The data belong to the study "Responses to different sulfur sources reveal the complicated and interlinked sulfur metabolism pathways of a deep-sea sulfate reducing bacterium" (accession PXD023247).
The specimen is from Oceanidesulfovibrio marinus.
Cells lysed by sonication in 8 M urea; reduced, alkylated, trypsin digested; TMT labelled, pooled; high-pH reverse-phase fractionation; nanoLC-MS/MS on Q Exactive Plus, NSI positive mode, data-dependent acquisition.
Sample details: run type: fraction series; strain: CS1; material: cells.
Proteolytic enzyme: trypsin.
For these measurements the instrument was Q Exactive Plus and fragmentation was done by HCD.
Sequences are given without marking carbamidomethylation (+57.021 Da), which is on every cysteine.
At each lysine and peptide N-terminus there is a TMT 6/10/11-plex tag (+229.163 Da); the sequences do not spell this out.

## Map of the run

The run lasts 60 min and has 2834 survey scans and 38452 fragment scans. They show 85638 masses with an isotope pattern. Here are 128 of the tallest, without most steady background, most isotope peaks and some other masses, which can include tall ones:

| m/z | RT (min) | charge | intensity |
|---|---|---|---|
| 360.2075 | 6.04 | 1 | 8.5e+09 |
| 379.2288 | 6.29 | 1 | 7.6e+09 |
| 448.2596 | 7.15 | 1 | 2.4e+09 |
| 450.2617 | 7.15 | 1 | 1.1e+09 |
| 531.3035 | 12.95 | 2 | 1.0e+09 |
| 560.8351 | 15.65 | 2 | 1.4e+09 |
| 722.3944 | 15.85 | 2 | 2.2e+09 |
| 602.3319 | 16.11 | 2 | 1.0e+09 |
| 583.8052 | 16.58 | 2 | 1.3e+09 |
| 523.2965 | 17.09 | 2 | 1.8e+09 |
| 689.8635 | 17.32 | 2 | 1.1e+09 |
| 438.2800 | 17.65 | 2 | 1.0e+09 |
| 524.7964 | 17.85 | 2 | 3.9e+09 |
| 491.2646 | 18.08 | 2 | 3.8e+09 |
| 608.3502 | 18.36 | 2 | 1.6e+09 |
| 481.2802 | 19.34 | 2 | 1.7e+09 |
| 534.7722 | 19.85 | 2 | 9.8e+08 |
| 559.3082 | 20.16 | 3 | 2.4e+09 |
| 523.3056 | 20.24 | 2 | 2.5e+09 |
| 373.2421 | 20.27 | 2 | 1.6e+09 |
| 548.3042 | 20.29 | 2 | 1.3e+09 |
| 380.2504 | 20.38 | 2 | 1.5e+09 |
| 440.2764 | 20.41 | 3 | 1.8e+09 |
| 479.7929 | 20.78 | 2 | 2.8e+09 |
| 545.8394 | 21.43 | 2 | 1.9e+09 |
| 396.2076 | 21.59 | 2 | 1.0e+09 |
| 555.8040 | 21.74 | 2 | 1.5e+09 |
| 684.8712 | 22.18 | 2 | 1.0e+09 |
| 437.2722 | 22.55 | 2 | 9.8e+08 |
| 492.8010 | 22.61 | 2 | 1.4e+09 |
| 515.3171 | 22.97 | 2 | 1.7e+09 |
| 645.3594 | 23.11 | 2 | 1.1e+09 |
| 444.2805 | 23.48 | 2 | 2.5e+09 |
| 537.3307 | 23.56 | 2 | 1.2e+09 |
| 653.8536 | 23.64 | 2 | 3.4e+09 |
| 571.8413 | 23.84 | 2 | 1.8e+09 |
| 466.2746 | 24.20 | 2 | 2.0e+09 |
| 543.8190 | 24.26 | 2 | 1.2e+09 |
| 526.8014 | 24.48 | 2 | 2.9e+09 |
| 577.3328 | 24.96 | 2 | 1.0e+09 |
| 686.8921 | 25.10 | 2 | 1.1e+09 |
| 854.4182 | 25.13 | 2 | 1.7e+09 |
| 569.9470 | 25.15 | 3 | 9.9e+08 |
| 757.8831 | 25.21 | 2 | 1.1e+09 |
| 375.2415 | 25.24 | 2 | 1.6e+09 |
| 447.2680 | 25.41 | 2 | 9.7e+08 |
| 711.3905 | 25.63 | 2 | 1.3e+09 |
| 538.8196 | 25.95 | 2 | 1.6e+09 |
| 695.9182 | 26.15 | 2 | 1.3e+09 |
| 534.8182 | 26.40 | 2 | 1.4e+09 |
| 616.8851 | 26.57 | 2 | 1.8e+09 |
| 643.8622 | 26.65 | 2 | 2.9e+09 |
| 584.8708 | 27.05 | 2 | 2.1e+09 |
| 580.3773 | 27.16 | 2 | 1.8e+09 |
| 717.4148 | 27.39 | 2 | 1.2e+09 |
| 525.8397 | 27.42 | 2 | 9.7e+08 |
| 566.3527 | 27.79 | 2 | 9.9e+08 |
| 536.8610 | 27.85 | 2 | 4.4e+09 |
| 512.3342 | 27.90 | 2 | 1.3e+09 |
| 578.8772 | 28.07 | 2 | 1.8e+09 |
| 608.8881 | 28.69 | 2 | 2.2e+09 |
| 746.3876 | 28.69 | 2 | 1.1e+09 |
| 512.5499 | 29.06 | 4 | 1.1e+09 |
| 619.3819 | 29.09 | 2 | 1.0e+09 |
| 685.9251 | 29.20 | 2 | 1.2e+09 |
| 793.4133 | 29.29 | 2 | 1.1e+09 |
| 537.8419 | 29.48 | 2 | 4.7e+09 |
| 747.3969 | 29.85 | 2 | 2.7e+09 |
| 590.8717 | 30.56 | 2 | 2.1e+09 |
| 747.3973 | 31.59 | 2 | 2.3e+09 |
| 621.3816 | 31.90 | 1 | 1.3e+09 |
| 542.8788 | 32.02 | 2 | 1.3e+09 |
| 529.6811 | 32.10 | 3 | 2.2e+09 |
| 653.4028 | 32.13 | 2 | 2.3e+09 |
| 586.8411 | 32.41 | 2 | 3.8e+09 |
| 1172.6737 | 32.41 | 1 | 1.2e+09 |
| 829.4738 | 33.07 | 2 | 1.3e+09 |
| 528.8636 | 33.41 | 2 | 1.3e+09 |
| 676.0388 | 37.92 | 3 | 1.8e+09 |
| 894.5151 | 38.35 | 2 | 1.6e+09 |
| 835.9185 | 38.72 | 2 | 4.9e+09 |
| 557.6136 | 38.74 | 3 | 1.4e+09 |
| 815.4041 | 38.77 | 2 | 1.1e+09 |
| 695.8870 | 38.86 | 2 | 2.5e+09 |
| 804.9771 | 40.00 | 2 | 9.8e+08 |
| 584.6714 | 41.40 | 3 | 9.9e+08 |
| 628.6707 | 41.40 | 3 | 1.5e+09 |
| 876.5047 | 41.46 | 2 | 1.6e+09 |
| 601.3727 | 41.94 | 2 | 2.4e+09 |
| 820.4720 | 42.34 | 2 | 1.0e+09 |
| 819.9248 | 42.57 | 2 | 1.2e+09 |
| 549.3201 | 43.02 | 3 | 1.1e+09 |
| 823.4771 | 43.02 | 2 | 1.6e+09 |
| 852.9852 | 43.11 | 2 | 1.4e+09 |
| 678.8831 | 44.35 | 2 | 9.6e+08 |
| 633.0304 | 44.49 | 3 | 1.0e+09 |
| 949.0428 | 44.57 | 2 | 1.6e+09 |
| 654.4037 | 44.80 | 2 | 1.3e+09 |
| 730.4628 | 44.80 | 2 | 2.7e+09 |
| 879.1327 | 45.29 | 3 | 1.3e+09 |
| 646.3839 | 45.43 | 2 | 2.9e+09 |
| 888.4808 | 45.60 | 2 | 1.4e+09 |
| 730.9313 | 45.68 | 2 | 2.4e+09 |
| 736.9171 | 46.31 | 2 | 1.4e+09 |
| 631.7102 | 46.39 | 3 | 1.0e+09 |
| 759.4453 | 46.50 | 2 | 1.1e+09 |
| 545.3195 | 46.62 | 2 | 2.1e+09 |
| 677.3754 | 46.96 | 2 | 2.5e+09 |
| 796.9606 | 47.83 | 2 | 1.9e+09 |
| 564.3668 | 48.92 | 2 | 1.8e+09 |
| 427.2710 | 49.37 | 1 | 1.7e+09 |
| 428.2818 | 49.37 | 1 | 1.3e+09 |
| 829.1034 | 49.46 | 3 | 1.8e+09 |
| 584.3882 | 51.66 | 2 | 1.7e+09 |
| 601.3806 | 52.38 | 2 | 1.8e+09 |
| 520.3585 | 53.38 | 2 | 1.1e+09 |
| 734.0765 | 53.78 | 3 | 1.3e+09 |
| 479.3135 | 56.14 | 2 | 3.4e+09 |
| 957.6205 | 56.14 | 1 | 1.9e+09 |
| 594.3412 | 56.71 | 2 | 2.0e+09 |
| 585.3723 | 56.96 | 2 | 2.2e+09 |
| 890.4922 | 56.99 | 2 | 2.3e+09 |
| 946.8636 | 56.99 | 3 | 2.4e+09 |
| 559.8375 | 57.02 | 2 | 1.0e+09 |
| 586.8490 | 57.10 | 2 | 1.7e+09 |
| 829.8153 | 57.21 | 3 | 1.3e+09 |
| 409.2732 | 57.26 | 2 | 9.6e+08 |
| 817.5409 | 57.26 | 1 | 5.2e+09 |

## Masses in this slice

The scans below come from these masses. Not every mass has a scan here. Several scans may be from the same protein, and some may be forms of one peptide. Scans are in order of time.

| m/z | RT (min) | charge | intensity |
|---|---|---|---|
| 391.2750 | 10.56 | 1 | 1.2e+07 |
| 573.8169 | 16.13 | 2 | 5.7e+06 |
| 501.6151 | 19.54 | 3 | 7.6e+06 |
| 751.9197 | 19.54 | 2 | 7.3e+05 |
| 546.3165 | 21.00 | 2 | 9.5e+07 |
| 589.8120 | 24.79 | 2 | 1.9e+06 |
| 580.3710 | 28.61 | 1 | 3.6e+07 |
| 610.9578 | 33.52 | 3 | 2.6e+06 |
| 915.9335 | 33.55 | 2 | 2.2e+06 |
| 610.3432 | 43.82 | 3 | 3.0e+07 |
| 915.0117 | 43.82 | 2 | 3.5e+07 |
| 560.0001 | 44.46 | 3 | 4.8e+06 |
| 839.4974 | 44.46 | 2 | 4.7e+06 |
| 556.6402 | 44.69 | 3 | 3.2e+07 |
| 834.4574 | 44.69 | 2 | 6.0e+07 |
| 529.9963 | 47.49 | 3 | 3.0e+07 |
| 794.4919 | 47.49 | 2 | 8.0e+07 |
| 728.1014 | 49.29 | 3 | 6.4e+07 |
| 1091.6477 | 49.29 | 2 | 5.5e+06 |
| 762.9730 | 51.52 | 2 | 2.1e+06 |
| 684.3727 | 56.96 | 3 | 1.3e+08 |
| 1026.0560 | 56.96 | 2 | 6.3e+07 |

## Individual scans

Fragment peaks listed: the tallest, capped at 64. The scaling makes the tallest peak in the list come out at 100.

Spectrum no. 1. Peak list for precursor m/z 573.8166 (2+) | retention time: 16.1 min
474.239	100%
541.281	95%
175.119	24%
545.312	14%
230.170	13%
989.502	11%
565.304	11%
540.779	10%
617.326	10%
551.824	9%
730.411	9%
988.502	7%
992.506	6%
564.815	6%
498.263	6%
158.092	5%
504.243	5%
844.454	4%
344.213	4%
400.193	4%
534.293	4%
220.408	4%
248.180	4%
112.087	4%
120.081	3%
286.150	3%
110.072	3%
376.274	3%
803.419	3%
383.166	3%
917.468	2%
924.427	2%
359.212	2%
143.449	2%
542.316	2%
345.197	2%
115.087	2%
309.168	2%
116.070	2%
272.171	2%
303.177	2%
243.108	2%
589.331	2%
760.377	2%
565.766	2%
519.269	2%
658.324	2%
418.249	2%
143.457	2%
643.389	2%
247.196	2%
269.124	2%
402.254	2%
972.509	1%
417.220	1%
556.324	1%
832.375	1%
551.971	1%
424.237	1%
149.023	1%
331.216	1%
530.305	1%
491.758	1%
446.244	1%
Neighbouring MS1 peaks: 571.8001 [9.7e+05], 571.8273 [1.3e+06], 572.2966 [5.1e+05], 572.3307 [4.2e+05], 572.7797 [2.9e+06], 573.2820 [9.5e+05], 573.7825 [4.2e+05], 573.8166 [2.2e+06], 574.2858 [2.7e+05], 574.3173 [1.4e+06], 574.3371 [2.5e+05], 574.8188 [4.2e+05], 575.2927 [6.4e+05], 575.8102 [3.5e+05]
Identified fragments: y1 +R = 175.119, y2 +Q = 303.177, y3 +N = 417.220, y4 +I = 530.305, y5 +L = 643.389, y6 +C = 803.419, b1 +N = 344.213, b2 +C = 504.243, b3 +L = 617.326, b4 +I = 730.411, b5 +N = 844.454, b6 +Q = 972.509, y1-NH3 = 158.092, y2-NH3 = 286.150, y3-NH3 = 400.193, a3 = 589.331, p-H2O^2+ = 564.815, p-NH3^2+ = 565.304, imm(R-NH3) = 112.087, intact tag = 230.170
Sequences that fit:
#1 NCLINQR (near certain)

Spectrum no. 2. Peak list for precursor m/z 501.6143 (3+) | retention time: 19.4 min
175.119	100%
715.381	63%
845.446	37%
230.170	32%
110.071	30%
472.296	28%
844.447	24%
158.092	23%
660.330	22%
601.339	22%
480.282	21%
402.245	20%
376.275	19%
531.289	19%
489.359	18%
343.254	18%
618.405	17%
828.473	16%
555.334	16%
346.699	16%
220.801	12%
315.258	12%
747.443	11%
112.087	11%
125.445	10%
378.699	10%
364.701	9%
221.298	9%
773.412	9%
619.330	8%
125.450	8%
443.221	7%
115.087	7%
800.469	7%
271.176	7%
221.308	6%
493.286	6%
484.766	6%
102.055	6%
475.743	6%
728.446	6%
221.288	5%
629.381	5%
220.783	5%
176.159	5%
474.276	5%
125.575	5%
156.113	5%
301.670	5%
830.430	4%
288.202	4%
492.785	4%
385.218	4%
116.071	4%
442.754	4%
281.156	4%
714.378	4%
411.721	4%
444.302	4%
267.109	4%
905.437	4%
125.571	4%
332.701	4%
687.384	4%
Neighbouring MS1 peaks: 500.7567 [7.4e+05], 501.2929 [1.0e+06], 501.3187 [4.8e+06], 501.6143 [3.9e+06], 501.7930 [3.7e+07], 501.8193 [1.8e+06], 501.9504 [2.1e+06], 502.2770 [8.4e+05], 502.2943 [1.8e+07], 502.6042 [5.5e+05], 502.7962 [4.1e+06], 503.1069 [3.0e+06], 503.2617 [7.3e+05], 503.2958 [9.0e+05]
Identified fragments: y1 +K = 376.275, y2 +L = 489.359, y3 +E = 618.405, y4 +E = 747.443, y5^2+ +H = 442.754, b3 +M[Oxidation]LE = 619.330, b4^2+ +H = 378.699, b5^2+ +E = 443.221, b3-CH4SO = 555.334, p-CH4SO^3+ = 480.282, imm(E) = 102.055, imm(H) = 110.071, intact tag = 230.170
Sequences that fit:
#1 M[Oxidation]LEHEELK (very likely)

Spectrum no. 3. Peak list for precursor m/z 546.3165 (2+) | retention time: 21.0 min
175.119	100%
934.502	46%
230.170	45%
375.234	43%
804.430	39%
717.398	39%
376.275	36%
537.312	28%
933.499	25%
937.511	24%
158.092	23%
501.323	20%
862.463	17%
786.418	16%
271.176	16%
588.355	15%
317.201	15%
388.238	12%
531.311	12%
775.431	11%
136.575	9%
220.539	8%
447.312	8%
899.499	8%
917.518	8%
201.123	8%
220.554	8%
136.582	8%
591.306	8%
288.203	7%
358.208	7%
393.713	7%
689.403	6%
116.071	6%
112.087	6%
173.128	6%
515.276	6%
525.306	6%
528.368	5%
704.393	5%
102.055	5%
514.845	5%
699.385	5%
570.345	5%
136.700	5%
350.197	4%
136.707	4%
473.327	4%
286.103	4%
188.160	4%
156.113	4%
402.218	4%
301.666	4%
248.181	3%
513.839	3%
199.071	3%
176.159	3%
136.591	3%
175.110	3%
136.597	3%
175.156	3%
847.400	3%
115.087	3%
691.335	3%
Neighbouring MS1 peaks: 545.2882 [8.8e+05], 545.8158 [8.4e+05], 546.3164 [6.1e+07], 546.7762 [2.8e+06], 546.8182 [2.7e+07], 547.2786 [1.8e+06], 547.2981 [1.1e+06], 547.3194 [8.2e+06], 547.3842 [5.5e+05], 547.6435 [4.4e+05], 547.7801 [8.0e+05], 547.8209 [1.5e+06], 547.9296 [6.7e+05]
Identified fragments: y1 +R = 175.119, y2 +L = 288.203, y3 +S = 375.234, y5 +SE = 591.306, y6 +L = 704.393, y7 +A = 775.431, b1 +S = 317.201, b2 +A = 388.238, b3 +L = 501.323, b4 +S = 588.355, b5 +E = 717.398, b6 +S = 804.430, b7 +L = 917.518, y1-NH3 = 158.092, y2-NH3 = 271.176, y3-NH3 = 358.208, b4-H2O = 570.345, b5-H2O = 699.385, b6-H2O = 786.418, b7-H2O = 899.499, a3 = 473.327, a5 = 689.403, p-H2O^2+ = 537.312, LS-CO internal = 173.128, LS internal = 201.123, imm(E) = 102.055, imm(R-NH3) = 112.087, intact tag = 230.170
Sequences that fit:
#1 SALSESLR (near certain)

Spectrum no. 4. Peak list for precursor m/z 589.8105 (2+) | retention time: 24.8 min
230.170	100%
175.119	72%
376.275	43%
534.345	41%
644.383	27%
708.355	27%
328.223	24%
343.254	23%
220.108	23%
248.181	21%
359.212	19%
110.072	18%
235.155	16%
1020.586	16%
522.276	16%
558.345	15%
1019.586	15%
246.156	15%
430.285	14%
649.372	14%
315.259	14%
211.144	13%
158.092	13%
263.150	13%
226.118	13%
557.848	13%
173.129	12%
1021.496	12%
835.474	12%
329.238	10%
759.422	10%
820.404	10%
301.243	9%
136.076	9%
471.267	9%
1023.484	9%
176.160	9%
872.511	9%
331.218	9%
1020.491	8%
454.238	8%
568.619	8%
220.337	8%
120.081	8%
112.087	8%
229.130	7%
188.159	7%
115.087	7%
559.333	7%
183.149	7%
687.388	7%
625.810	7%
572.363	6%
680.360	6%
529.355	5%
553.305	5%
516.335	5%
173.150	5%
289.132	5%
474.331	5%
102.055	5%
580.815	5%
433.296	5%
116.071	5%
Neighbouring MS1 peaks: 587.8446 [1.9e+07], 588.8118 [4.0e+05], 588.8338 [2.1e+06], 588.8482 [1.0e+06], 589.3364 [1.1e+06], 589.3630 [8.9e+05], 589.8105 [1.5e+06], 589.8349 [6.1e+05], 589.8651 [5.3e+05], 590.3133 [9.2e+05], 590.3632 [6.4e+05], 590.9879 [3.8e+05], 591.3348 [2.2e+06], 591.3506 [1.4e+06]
Identified fragments: y1 +R = 175.119, y2 +A = 246.156, y4 +PQ = 471.267, y6 +YW = 820.404, b1 +E = 359.212, b2 +Y = 522.276, b3 +W = 708.355, y1-NH3 = 158.092, y2-NH3 = 229.130, y4-NH3 = 454.238, a1 = 331.218, a3 = 680.360, imm(E) = 102.055, imm(R-NH3) = 112.087, imm(Y) = 136.076, intact tag = 230.170
Sequences that fit:
#1 EYWPQAR (near certain)

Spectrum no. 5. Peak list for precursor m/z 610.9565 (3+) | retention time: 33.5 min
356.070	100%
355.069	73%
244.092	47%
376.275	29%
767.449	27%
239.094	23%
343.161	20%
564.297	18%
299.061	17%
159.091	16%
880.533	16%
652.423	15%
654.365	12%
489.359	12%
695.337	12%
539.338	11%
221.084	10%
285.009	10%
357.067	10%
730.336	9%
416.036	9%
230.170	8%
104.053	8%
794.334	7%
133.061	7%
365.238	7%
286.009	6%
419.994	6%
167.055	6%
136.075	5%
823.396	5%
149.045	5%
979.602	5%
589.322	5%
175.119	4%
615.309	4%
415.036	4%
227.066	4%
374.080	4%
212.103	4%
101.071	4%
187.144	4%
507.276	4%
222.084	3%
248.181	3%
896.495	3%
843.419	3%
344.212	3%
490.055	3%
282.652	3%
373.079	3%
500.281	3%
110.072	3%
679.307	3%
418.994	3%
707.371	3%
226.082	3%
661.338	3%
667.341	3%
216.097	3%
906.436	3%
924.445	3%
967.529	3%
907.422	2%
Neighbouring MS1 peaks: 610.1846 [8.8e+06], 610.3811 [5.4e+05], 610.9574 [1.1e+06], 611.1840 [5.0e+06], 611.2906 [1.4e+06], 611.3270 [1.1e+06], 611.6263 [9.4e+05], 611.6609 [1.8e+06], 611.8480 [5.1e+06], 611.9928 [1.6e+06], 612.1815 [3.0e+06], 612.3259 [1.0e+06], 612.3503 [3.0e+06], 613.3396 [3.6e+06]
Identified fragments: y1 +R = 175.119, y5 = 679.307, y6 +D = 794.334, y7 +L = 907.422, b1 +N = 344.212, b2 +Y = 507.276, b3 +G = 564.297, b4 +M = 695.337, b5 +Q = 823.396, b6 +T = 924.445, y4-CH4SO = 500.281, y5-CH4SO = 615.309, y6-CH4SO = 730.336, y7-CH4SO = 843.419, b6-H2O = 906.436, a4 = 667.341, imm(Q) = 101.071, imm(M) = 104.053, imm(Y) = 136.075, intact tag = 230.170
Sequences that fit:
#1 NYGMQTLDDEIM[Oxidation]R (very likely)
Likely also present: AGWYASAEIDYK, charge 3, m/z 611.33; its peaks: y1 = 376.275, y2 = 539.338, y3 = 654.365, b4 = 707.371, y4 = 767.449, y5 = 896.495, y6 = 967.529

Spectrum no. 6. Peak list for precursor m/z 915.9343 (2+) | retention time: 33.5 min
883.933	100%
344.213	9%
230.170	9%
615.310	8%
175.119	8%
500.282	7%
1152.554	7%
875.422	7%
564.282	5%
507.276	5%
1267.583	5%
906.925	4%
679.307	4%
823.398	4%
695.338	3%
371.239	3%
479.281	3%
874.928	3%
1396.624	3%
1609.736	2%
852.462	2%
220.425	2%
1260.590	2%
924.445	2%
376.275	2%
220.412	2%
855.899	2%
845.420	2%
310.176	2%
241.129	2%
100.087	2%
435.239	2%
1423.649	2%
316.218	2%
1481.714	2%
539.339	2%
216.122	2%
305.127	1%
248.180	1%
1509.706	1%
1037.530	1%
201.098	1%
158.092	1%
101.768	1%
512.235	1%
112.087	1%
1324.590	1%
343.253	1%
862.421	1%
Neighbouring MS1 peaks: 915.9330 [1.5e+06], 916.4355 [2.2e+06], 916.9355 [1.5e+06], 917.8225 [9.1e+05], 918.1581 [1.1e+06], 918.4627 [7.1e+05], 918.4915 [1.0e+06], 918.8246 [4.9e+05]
Same neutral mass as scan 5, at another charge and at about the same time. Shared peaks include that scan's b1, b2, b4, b5, b6, y1 and y5.
Identified fragments: y1 +R = 175.119, y3 +IM[Oxidation] = 435.239, y4 +E = 564.282, y5 +D = 679.307, y11 = 1324.590, b1 +N = 344.213, b2 +Y = 507.276, b4 +GM = 695.338, b5 +Q = 823.398, b6 +T = 924.445, b7 +L = 1037.530, b8 +D = 1152.554, b9 +D = 1267.583, b10 +E = 1396.624, b11 +I = 1509.706, y1-NH3 = 158.092, y2-NH3 = 305.127, y3-CH4SO = 371.239, y4-CH4SO = 500.282, y5-CH4SO = 615.310, y11-CH4SO = 1260.590, y12-CH4SO = 1423.649, a1 = 316.218, a2 = 479.281, a11 = 1481.714, p-CH4SO^2+ = 883.933, p-H2O^2+ = 906.925, imm(R-NH3) = 112.087, intact tag = 230.170
Sequences that fit:
#1 NYGMQTLDDEIM[Oxidation]R (near certain)

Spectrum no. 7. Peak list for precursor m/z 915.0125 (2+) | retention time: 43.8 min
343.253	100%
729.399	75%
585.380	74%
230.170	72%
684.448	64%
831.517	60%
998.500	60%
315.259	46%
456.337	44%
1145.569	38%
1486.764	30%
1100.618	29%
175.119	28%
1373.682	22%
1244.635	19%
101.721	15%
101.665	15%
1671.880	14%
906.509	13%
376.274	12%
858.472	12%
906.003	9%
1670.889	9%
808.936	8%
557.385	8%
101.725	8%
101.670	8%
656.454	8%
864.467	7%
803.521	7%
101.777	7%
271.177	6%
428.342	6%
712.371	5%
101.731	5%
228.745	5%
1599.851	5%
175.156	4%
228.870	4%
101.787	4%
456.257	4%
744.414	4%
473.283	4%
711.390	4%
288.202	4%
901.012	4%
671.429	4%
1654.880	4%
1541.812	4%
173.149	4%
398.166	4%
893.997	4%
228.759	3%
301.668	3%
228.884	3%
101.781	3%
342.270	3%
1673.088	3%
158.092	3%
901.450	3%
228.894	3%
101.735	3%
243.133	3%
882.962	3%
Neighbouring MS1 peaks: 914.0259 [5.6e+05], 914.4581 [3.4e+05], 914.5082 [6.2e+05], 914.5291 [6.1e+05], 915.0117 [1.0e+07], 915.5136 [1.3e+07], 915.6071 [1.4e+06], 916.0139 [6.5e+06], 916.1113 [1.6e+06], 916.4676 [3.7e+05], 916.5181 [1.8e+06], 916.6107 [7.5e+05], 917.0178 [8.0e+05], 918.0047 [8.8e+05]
Identified fragments: y1 +R = 175.119, y2 +I = 288.202, y4 +GQ = 473.283, y6 +QQ = 729.399, y8 +GD = 901.450, y9 +P = 998.500, y10 +F = 1145.569, y11 +V = 1244.635, y12 +E = 1373.682, y13 +I = 1486.764, b1 +I = 343.253, b2 +I = 456.337, b3 +E = 585.380, b4 +V = 684.448, b5 +F = 831.517, b8 +PGD = 1100.618, b12 = 1541.812, y1-NH3 = 158.092, y2-NH3 = 271.177, y4-NH3 = 456.257, y6-NH3 = 712.371, a1 = 315.259, a2 = 428.342, a3 = 557.385, a4 = 656.454, a5 = 803.521, p-H2O^2+ = 906.003, IE internal = 243.133, PGDQ internal = 398.166, intact tag = 230.170, p-H2O^2+ isotope = 906.509
Sequences that fit:
#1 IIEVFPGDQQGQIR (near certain)

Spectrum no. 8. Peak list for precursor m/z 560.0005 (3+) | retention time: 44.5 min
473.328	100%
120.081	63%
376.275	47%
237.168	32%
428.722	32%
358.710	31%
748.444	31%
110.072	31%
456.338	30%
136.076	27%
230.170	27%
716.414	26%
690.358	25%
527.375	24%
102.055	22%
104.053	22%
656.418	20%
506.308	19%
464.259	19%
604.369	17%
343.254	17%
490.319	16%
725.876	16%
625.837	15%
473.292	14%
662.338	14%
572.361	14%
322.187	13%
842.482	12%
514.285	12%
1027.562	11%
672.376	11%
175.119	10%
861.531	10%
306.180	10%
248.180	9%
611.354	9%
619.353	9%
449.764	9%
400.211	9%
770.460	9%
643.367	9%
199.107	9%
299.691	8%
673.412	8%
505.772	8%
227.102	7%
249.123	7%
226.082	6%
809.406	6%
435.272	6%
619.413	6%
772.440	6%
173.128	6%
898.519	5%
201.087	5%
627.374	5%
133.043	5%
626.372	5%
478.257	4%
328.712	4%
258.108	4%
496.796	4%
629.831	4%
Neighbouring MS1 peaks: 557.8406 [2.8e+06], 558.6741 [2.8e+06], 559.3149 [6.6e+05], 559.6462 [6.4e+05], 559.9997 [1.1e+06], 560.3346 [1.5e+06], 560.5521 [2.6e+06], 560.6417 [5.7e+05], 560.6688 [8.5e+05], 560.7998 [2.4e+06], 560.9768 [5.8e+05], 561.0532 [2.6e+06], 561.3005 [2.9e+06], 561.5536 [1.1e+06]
Identified fragments: y1 +K = 376.275, y2 +N = 490.319, y4 +PE = 716.414, y4^2+ = 358.710, b1 +L = 343.254, b2 +L = 456.338, b4 +YE = 748.444, b5 +I = 861.531, y2-NH3 = 473.292, imm(E) = 102.055, imm(Y) = 136.076, intact tag = 230.170
Sequences that fit:
#1 LLYEITPENK (near certain)
Likely also present: IIAENQEFTCTVMPK, charge 4, m/z 560.55; its peaks: y2 = 473.328, b3 = 527.375, y3 = 604.369, b4 = 656.418, b5 = 770.460, b6 = 898.519, b7 = 1027.562

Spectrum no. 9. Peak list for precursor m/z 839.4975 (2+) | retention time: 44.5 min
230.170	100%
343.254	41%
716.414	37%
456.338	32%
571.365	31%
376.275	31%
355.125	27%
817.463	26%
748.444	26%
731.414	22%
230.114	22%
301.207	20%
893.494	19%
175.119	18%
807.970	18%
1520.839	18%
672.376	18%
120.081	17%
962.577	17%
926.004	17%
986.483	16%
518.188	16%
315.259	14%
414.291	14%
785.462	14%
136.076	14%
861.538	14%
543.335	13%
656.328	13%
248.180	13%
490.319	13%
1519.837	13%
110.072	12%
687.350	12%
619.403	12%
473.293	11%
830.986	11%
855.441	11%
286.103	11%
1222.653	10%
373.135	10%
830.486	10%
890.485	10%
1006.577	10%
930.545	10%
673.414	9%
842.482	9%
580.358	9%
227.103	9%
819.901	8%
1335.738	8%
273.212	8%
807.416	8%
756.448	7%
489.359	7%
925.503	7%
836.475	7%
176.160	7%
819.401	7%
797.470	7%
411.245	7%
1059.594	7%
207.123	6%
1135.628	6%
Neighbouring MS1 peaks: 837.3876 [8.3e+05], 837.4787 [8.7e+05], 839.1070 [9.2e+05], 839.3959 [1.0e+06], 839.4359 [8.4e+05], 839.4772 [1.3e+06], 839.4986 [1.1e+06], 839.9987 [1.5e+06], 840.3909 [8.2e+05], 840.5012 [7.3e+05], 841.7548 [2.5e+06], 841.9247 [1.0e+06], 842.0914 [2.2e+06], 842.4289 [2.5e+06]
Same neutral mass as scan 8, in a different charge state and at about the same time. The peaks in common include that scan's b1, b2, b4, y1, y2 and y4.
Identified fragments: y1 +K = 376.275, y2 +N = 490.319, y4 +PE = 716.414, y5 +T = 817.463, y6 +I = 930.545, y7 +E = 1059.594, y8 +Y = 1222.653, y9 +L = 1335.738, b1 +L = 343.254, b2 +L = 456.338, b3 +Y = 619.403, b4 +E = 748.444, b6 +IT = 962.577, y2-NH3 = 473.293, a1 = 315.259, p-H2O^2+ = 830.486, p-NH3^2+ = 830.986, imm(Y) = 136.076, intact tag = 230.170
Sequences that fit:
#1 LLYEITPENK (near certain)

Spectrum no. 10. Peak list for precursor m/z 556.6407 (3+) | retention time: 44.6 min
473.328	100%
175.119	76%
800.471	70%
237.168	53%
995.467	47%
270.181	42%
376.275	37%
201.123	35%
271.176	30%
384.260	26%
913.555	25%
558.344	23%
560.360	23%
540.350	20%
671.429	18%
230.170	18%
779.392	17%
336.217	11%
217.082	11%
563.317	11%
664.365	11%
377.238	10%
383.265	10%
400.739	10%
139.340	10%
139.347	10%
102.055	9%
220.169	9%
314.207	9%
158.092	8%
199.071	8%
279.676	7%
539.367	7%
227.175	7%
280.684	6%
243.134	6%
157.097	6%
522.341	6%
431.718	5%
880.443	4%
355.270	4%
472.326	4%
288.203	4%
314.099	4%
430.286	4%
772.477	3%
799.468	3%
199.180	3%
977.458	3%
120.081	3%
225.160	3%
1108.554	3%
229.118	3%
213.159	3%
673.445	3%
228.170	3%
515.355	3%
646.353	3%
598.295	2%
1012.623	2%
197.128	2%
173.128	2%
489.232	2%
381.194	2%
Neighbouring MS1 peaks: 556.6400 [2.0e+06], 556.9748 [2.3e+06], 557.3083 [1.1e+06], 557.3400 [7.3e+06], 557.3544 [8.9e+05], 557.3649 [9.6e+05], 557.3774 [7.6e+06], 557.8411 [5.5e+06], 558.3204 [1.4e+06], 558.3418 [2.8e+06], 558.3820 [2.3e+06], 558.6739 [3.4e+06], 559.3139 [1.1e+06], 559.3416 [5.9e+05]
Identified fragments: y1 +K = 376.275, y2 +P = 473.328, y2^2+ = 237.168, y3 +S = 560.360, y3^2+ = 280.684, y4 +L = 673.445, b1 +F = 377.238, b2 +W = 563.317, b3 +T = 664.365, b4 +D = 779.392, b5 +T = 880.443, b6 +D = 995.467, b7 +L = 1108.554, b6-H2O = 977.458, imm(F) = 120.081, intact tag = 230.170
Sequences that fit:
#1 FWTDTDLSPK (near certain)

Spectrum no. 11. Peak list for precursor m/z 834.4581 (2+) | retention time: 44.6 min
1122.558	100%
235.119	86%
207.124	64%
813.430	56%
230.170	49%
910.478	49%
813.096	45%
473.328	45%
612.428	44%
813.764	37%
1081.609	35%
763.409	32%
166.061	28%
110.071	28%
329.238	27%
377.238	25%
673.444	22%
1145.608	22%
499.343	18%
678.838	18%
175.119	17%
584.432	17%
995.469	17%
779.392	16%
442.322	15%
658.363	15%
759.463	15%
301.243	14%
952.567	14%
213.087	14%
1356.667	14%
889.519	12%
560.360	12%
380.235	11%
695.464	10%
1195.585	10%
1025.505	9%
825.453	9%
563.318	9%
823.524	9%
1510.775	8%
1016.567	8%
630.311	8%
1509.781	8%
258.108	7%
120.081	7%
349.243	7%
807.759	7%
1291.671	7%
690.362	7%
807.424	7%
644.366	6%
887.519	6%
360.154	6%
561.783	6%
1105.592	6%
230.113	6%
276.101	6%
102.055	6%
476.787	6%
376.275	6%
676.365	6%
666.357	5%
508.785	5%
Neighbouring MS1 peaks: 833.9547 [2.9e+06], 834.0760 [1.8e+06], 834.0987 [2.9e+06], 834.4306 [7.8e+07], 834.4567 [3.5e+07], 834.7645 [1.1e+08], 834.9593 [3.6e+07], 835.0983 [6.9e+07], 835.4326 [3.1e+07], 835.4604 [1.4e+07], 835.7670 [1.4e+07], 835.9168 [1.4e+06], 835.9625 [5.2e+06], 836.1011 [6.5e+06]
The same neutral mass as scan 10, in a different charge state and at about the same time. Shared peaks include that scan's b1, b2, b4, b6, y1, y2, y3 and y4.
Identified fragments: y1 +K = 376.275, y2 +P = 473.328, y3 +S = 560.360, y4 +L = 673.444, y6 +TD = 889.519, y8 +TD = 1105.592, y9 +W = 1291.671, b1 +F = 377.238, b2 +W = 563.318, b4 +TD = 779.392, b6 +TD = 995.469, b8 +LS = 1195.585, a1 = 349.243, p-H2O^2+ = 825.453, imm(F) = 120.081, intact tag = 230.170
Sequences that fit:
#1 FWTDTDLSPK (near certain)
Likely also present: VLGIM[Oxidation]QEEPHPDFPGVSTFR, charge 3, m/z 834.43; its peaks: y1 = 175.119, b2 = 442.322, b3 = 499.343, b4 = 612.428, y6 = 666.357, b5 = 759.463, y7 = 763.409, b6 = 887.519, y8 = 910.478, b7 = 1016.567, y9 = 1025.505, y10 = 1122.558, b8 = 1145.608, y12 = 1356.667

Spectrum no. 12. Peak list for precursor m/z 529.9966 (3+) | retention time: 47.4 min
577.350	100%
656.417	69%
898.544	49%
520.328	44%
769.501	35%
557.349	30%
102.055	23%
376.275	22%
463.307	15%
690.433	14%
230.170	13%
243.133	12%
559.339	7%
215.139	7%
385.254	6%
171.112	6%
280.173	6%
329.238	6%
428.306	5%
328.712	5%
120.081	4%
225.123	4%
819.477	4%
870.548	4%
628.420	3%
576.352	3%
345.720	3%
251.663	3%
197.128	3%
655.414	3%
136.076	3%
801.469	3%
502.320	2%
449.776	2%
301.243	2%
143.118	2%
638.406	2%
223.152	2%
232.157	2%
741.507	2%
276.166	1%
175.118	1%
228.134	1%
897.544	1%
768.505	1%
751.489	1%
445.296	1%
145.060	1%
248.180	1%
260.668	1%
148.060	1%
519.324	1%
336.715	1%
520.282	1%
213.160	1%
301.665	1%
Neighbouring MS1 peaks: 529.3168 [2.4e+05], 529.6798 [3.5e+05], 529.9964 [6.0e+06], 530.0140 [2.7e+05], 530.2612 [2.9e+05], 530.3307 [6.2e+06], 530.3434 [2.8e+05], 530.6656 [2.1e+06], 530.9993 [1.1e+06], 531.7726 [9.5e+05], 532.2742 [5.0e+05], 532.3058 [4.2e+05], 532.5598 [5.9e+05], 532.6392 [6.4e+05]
Identified fragments: y1 +K = 376.275, y2 +S = 463.307, y2^2+ = 232.157, y3 +G = 520.328, y3^2+ = 260.668, y4 +G = 577.350, y5 +L = 690.433, y5^2+ = 345.720, y6 +E = 819.477, b1 +V = 329.238, b2 +V = 428.306, b3 +E = 557.349, b4 +V = 656.417, b5 +L = 769.501, b6 +E = 898.544, y2-H2O = 445.296, y2-H2O^2+ = 223.152, y3-H2O = 502.320, y3-H2O^2+ = 251.663, y4-H2O = 559.339, y4-H2O^2+ = 280.173, y5-H2O^2+ = 336.715, y6-H2O = 801.469, b4-H2O = 638.406, b5-H2O = 751.489, a1 = 301.243, a4 = 628.420, a5 = 741.507, a6 = 870.548, LG-CO internal = 143.118, GS internal = 145.060, LG internal = 171.112, VL internal = 213.160, LE-CO internal = 215.139, LE-H2O internal = 225.123, LGG internal = 228.134, LE internal = 243.133, imm(E) = 102.055, intact tag = 230.170
Sequences that fit:
#1 VVEVLELGGSK (near certain)

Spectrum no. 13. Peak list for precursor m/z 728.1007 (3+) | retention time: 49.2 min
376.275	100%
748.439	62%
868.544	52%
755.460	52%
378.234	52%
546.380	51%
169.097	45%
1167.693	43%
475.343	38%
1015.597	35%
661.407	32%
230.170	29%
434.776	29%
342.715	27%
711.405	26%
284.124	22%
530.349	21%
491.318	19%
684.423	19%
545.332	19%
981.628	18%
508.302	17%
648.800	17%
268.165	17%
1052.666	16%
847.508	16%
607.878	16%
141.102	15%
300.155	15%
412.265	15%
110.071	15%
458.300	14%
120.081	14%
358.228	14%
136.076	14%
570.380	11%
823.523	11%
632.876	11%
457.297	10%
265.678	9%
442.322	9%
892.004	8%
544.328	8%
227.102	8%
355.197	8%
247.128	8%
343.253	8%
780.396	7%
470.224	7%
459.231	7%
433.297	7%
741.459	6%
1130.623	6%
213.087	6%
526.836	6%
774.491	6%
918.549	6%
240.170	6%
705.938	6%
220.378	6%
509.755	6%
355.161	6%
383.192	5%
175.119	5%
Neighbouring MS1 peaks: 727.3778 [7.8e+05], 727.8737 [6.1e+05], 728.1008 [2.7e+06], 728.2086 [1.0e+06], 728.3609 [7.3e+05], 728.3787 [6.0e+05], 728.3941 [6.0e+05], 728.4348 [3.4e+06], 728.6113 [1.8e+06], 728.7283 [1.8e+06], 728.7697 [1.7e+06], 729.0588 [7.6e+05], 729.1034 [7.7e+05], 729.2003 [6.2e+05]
Identified fragments: y1 +K = 376.275, y2 +V = 475.343, y3 +A = 546.380, y4 +D = 661.407, y5 +S = 748.439, y6 +V = 847.508, y7 +A = 918.549, y8 +P = 1015.597, y8^2+ = 508.302, y9 +D = 1130.623, b1 +L = 343.253, b2 +V = 442.322, b3 +Q = 570.380, b4 +N = 684.423, b5 +A = 755.460, b6 +L = 868.544, b7 +L = 981.628, b8 +A = 1052.666, b9 +D = 1167.693, PA-CO internal = 141.102, PA internal = 169.097, DP internal = 213.087, PAV internal = 268.165, ADP internal = 284.124, LAD internal = 300.155, ADPA internal = 355.161, PAVS internal = 355.197, DPAV internal = 383.192, PAVSD internal = 470.224, intact tag = 230.170
Sequences that fit:
#1 LVQNALLADPAVSDAVK (near certain)

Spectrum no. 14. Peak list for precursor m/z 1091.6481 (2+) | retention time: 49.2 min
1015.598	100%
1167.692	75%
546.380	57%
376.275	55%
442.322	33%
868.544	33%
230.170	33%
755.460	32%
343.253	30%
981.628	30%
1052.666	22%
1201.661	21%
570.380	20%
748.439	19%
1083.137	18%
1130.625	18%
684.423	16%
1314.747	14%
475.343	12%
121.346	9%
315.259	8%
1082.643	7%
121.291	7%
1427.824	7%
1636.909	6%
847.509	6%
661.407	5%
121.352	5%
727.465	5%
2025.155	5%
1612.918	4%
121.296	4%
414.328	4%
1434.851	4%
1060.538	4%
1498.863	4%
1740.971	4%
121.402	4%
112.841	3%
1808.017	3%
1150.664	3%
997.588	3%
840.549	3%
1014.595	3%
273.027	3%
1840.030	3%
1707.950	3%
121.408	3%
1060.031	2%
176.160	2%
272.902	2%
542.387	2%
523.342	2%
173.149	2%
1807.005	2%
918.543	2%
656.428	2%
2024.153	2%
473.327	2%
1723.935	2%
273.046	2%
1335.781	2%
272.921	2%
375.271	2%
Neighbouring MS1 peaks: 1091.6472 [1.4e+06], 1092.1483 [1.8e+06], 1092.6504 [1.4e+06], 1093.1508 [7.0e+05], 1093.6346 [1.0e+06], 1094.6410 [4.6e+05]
Same neutral mass as scan 13, in a different charge state and at about the same time. Recurring here: scan 13's y2, y3, y4, y5, y6, y7, y8 and y9.
Identified fragments: y1 +K = 376.275, y2 +V = 475.343, y3 +A = 546.380, y4 +D = 661.407, y5 +S = 748.439, y6 +V = 847.509, y7 +A = 918.543, y8 +P = 1015.598, y9 +D = 1130.625, y10 +A = 1201.661, y11 +L = 1314.747, y12 +L = 1427.824, y13 +A = 1498.863, y14 +N = 1612.918, y15 +Q = 1740.971, y16 +V = 1840.030, b1 +L = 343.253, b2 +V = 442.322, b3 +Q = 570.380, b4 +N = 684.423, b5 +A = 755.460, b6 +L = 868.544, b7 +L = 981.628, b8 +A = 1052.666, b9 +D = 1167.692, b11 +PA = 1335.781, b12 +V = 1434.851, b14 +SD = 1636.909, b15 +A = 1707.950, b16 +V = 1807.005, y8-H2O = 997.588, y15-NH3 = 1723.935, b9-NH3 = 1150.664, a1 = 315.259, a2 = 414.328, a3 = 542.387, a4 = 656.428, a5 = 727.465, a6 = 840.549, p-H2O^2+ = 1082.643, p-NH3^2+ = 1083.137, intact tag = 230.170, b16 isotope = 1808.017
Sequences that fit:
#1 LVQNALLADPAVSDAVK (near certain)

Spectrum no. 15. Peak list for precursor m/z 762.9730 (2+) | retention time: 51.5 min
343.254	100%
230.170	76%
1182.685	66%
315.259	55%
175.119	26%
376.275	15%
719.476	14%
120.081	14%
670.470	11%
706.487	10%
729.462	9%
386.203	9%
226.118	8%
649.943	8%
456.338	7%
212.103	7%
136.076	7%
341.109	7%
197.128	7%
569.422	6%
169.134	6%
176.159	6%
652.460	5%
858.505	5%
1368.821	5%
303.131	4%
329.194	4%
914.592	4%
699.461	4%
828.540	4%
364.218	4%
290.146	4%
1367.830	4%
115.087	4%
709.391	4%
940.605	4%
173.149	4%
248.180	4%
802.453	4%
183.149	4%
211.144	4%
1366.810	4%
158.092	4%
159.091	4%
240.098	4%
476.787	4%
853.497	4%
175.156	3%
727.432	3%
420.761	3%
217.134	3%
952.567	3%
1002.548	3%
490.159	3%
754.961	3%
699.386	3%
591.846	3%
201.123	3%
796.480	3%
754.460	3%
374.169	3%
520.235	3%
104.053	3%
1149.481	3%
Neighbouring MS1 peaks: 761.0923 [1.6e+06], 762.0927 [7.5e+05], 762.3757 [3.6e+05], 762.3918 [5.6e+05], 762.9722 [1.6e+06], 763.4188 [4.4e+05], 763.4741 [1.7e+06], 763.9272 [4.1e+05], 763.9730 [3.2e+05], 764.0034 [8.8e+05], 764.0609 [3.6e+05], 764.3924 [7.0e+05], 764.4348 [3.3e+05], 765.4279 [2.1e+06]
Identified fragments: y1 +R = 175.119, y7 = 729.462, y8 +E = 858.505, y11 +PNI = 1182.685, y11^2+ = 591.846, b1 +I = 343.254, b5 = 796.480, b6 +G = 853.497, b7 +V = 952.567, y1-NH3 = 158.092, y3-H2O = 329.194, a1 = 315.259, p-NH3^2+ = 754.460, PN internal = 212.103, intact tag = 230.170, p-NH3^2+ isotope = 754.961
Sequences that fit:
#1 IPNIEGVLITAR (near certain)

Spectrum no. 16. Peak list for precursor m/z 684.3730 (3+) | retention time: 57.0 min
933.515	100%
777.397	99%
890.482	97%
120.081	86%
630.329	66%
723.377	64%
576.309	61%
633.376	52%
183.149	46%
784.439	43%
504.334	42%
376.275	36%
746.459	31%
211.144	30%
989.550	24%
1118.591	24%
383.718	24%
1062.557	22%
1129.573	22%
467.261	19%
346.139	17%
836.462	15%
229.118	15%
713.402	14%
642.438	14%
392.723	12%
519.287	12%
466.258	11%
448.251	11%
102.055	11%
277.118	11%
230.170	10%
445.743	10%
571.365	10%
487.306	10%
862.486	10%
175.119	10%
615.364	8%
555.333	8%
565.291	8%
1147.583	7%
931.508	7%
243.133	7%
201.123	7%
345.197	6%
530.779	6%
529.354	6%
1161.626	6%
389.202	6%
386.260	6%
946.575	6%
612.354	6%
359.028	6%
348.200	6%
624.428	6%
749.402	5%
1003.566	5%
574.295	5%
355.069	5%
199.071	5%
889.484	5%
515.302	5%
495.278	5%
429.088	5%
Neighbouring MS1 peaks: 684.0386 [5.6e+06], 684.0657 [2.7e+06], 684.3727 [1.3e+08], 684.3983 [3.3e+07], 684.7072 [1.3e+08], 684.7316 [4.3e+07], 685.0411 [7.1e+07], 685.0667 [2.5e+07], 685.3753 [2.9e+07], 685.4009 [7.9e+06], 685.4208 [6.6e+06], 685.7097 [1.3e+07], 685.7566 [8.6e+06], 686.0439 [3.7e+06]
Identified fragments: y1 +R = 175.119, y4 +ATT = 448.251, y5 +A = 519.287, y6 +G = 576.309, y7 +F = 723.377, y8 +L = 836.462, y9 +P = 933.515, y9^2+ = 467.261, y10 +E = 1062.557, y11 +V = 1161.626, b2 +GV = 386.260, b3 +E = 515.302, b4 +D = 630.329, b5 +F = 777.397, b6 +L = 890.482, b7 +V = 989.550, b8 +E = 1118.591, a3 = 487.306, a5 = 749.402, a6 = 862.486, PL-CO internal = 183.149, VE-CO internal = 201.123, PL internal = 211.144, VE internal = 229.118, imm(E) = 102.055, imm(F) = 120.081, intact tag = 230.170
Sequences that fit:
#1 GVEDFLVEPLFGAATTR (near certain)

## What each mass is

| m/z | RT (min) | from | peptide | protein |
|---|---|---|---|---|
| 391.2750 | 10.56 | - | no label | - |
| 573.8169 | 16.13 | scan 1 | NCLINQR | Type IV pili twitching motility protein PilT (A0A6P1ZDP4) |
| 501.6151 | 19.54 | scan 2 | M[Oxidation]LEHEELK | Type IV pili twitching motility protein PilT (A0A6P1ZDP4) |
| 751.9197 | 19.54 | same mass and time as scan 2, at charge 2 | M[Oxidation]LEHEELK | Type IV pili twitching motility protein PilT (A0A6P1ZDP4) |
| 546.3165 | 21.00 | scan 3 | SALSESLR | Type IV pili twitching motility protein PilT (A0A6P1ZDP4) |
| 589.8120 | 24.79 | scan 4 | EYWPQAR | phnN |
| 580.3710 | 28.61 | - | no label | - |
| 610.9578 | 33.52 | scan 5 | NYGMQTLDDEIM[Oxidation]R | Type IV pili twitching motility protein PilT (A0A6P1ZDP4) |
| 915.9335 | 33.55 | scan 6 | NYGMQTLDDEIM[Oxidation]R | Type IV pili twitching motility protein PilT (A0A6P1ZDP4) |
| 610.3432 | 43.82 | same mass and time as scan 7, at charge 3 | IIEVFPGDQQGQIR | Type IV pili twitching motility protein PilT (A0A6P1ZDP4) |
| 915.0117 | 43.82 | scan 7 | IIEVFPGDQQGQIR | Type IV pili twitching motility protein PilT (A0A6P1ZDP4) |
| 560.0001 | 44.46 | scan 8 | LLYEITPENK | Type IV pili twitching motility protein PilT (A0A6P1ZDP4) |
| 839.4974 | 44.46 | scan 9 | LLYEITPENK | Type IV pili twitching motility protein PilT (A0A6P1ZDP4) |
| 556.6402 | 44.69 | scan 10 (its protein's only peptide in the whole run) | FWTDTDLSPK | Heterodisulfide reductase subunit C (A0A6P1ZB23) (rests on one peptide) |
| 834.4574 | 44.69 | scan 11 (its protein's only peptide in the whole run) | FWTDTDLSPK | Heterodisulfide reductase subunit C (A0A6P1ZB23) (rests on one peptide) |
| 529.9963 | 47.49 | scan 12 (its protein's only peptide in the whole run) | VVEVLELGGSK | Anti-sigma factor antagonist (A0A6P1ZIG6) (rests on one peptide) |
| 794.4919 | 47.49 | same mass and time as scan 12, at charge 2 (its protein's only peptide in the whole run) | VVEVLELGGSK | Anti-sigma factor antagonist (A0A6P1ZIG6) (rests on one peptide) |
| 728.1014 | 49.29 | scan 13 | LVQNALLADPAVSDAVK | Oligoendopeptidase F (A0ABX6ND75) |
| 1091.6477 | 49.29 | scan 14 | LVQNALLADPAVSDAVK | Oligoendopeptidase F (A0ABX6ND75) |
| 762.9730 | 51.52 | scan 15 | IPNIEGVLITAR | phnN |
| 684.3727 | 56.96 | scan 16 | GVEDFLVEPLFGAATTR | Oligoendopeptidase F (A0ABX6ND75) |
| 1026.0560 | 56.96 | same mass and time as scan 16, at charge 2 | GVEDFLVEPLFGAATTR | Oligoendopeptidase F (A0ABX6ND75) |

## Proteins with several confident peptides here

- Scans 1, 2, 3, 5, 6, 7, 8 and 9: 6 peptides of Type IV pili twitching motility protein PilT (DQK91_14975, A0A6P1ZDP4). These scans cover residues 42-49, 51-60, 171-177, 241-262 and 312-324 of its 364 residues.
- Scans 4 and 15: 2 peptides of Ribose 1,5-bisphosphate phosphokinase PhnN (phnN, A0ABX6NBG2). These scans cover residues 102-108 and 111-122 of its 183 residues.
- Scans 13, 14 and 16: 2 peptides of Oligoendopeptidase F (E8L03_06265, A0ABX6ND75). These scans cover residues 245-261 and 421-437 of its 599 residues.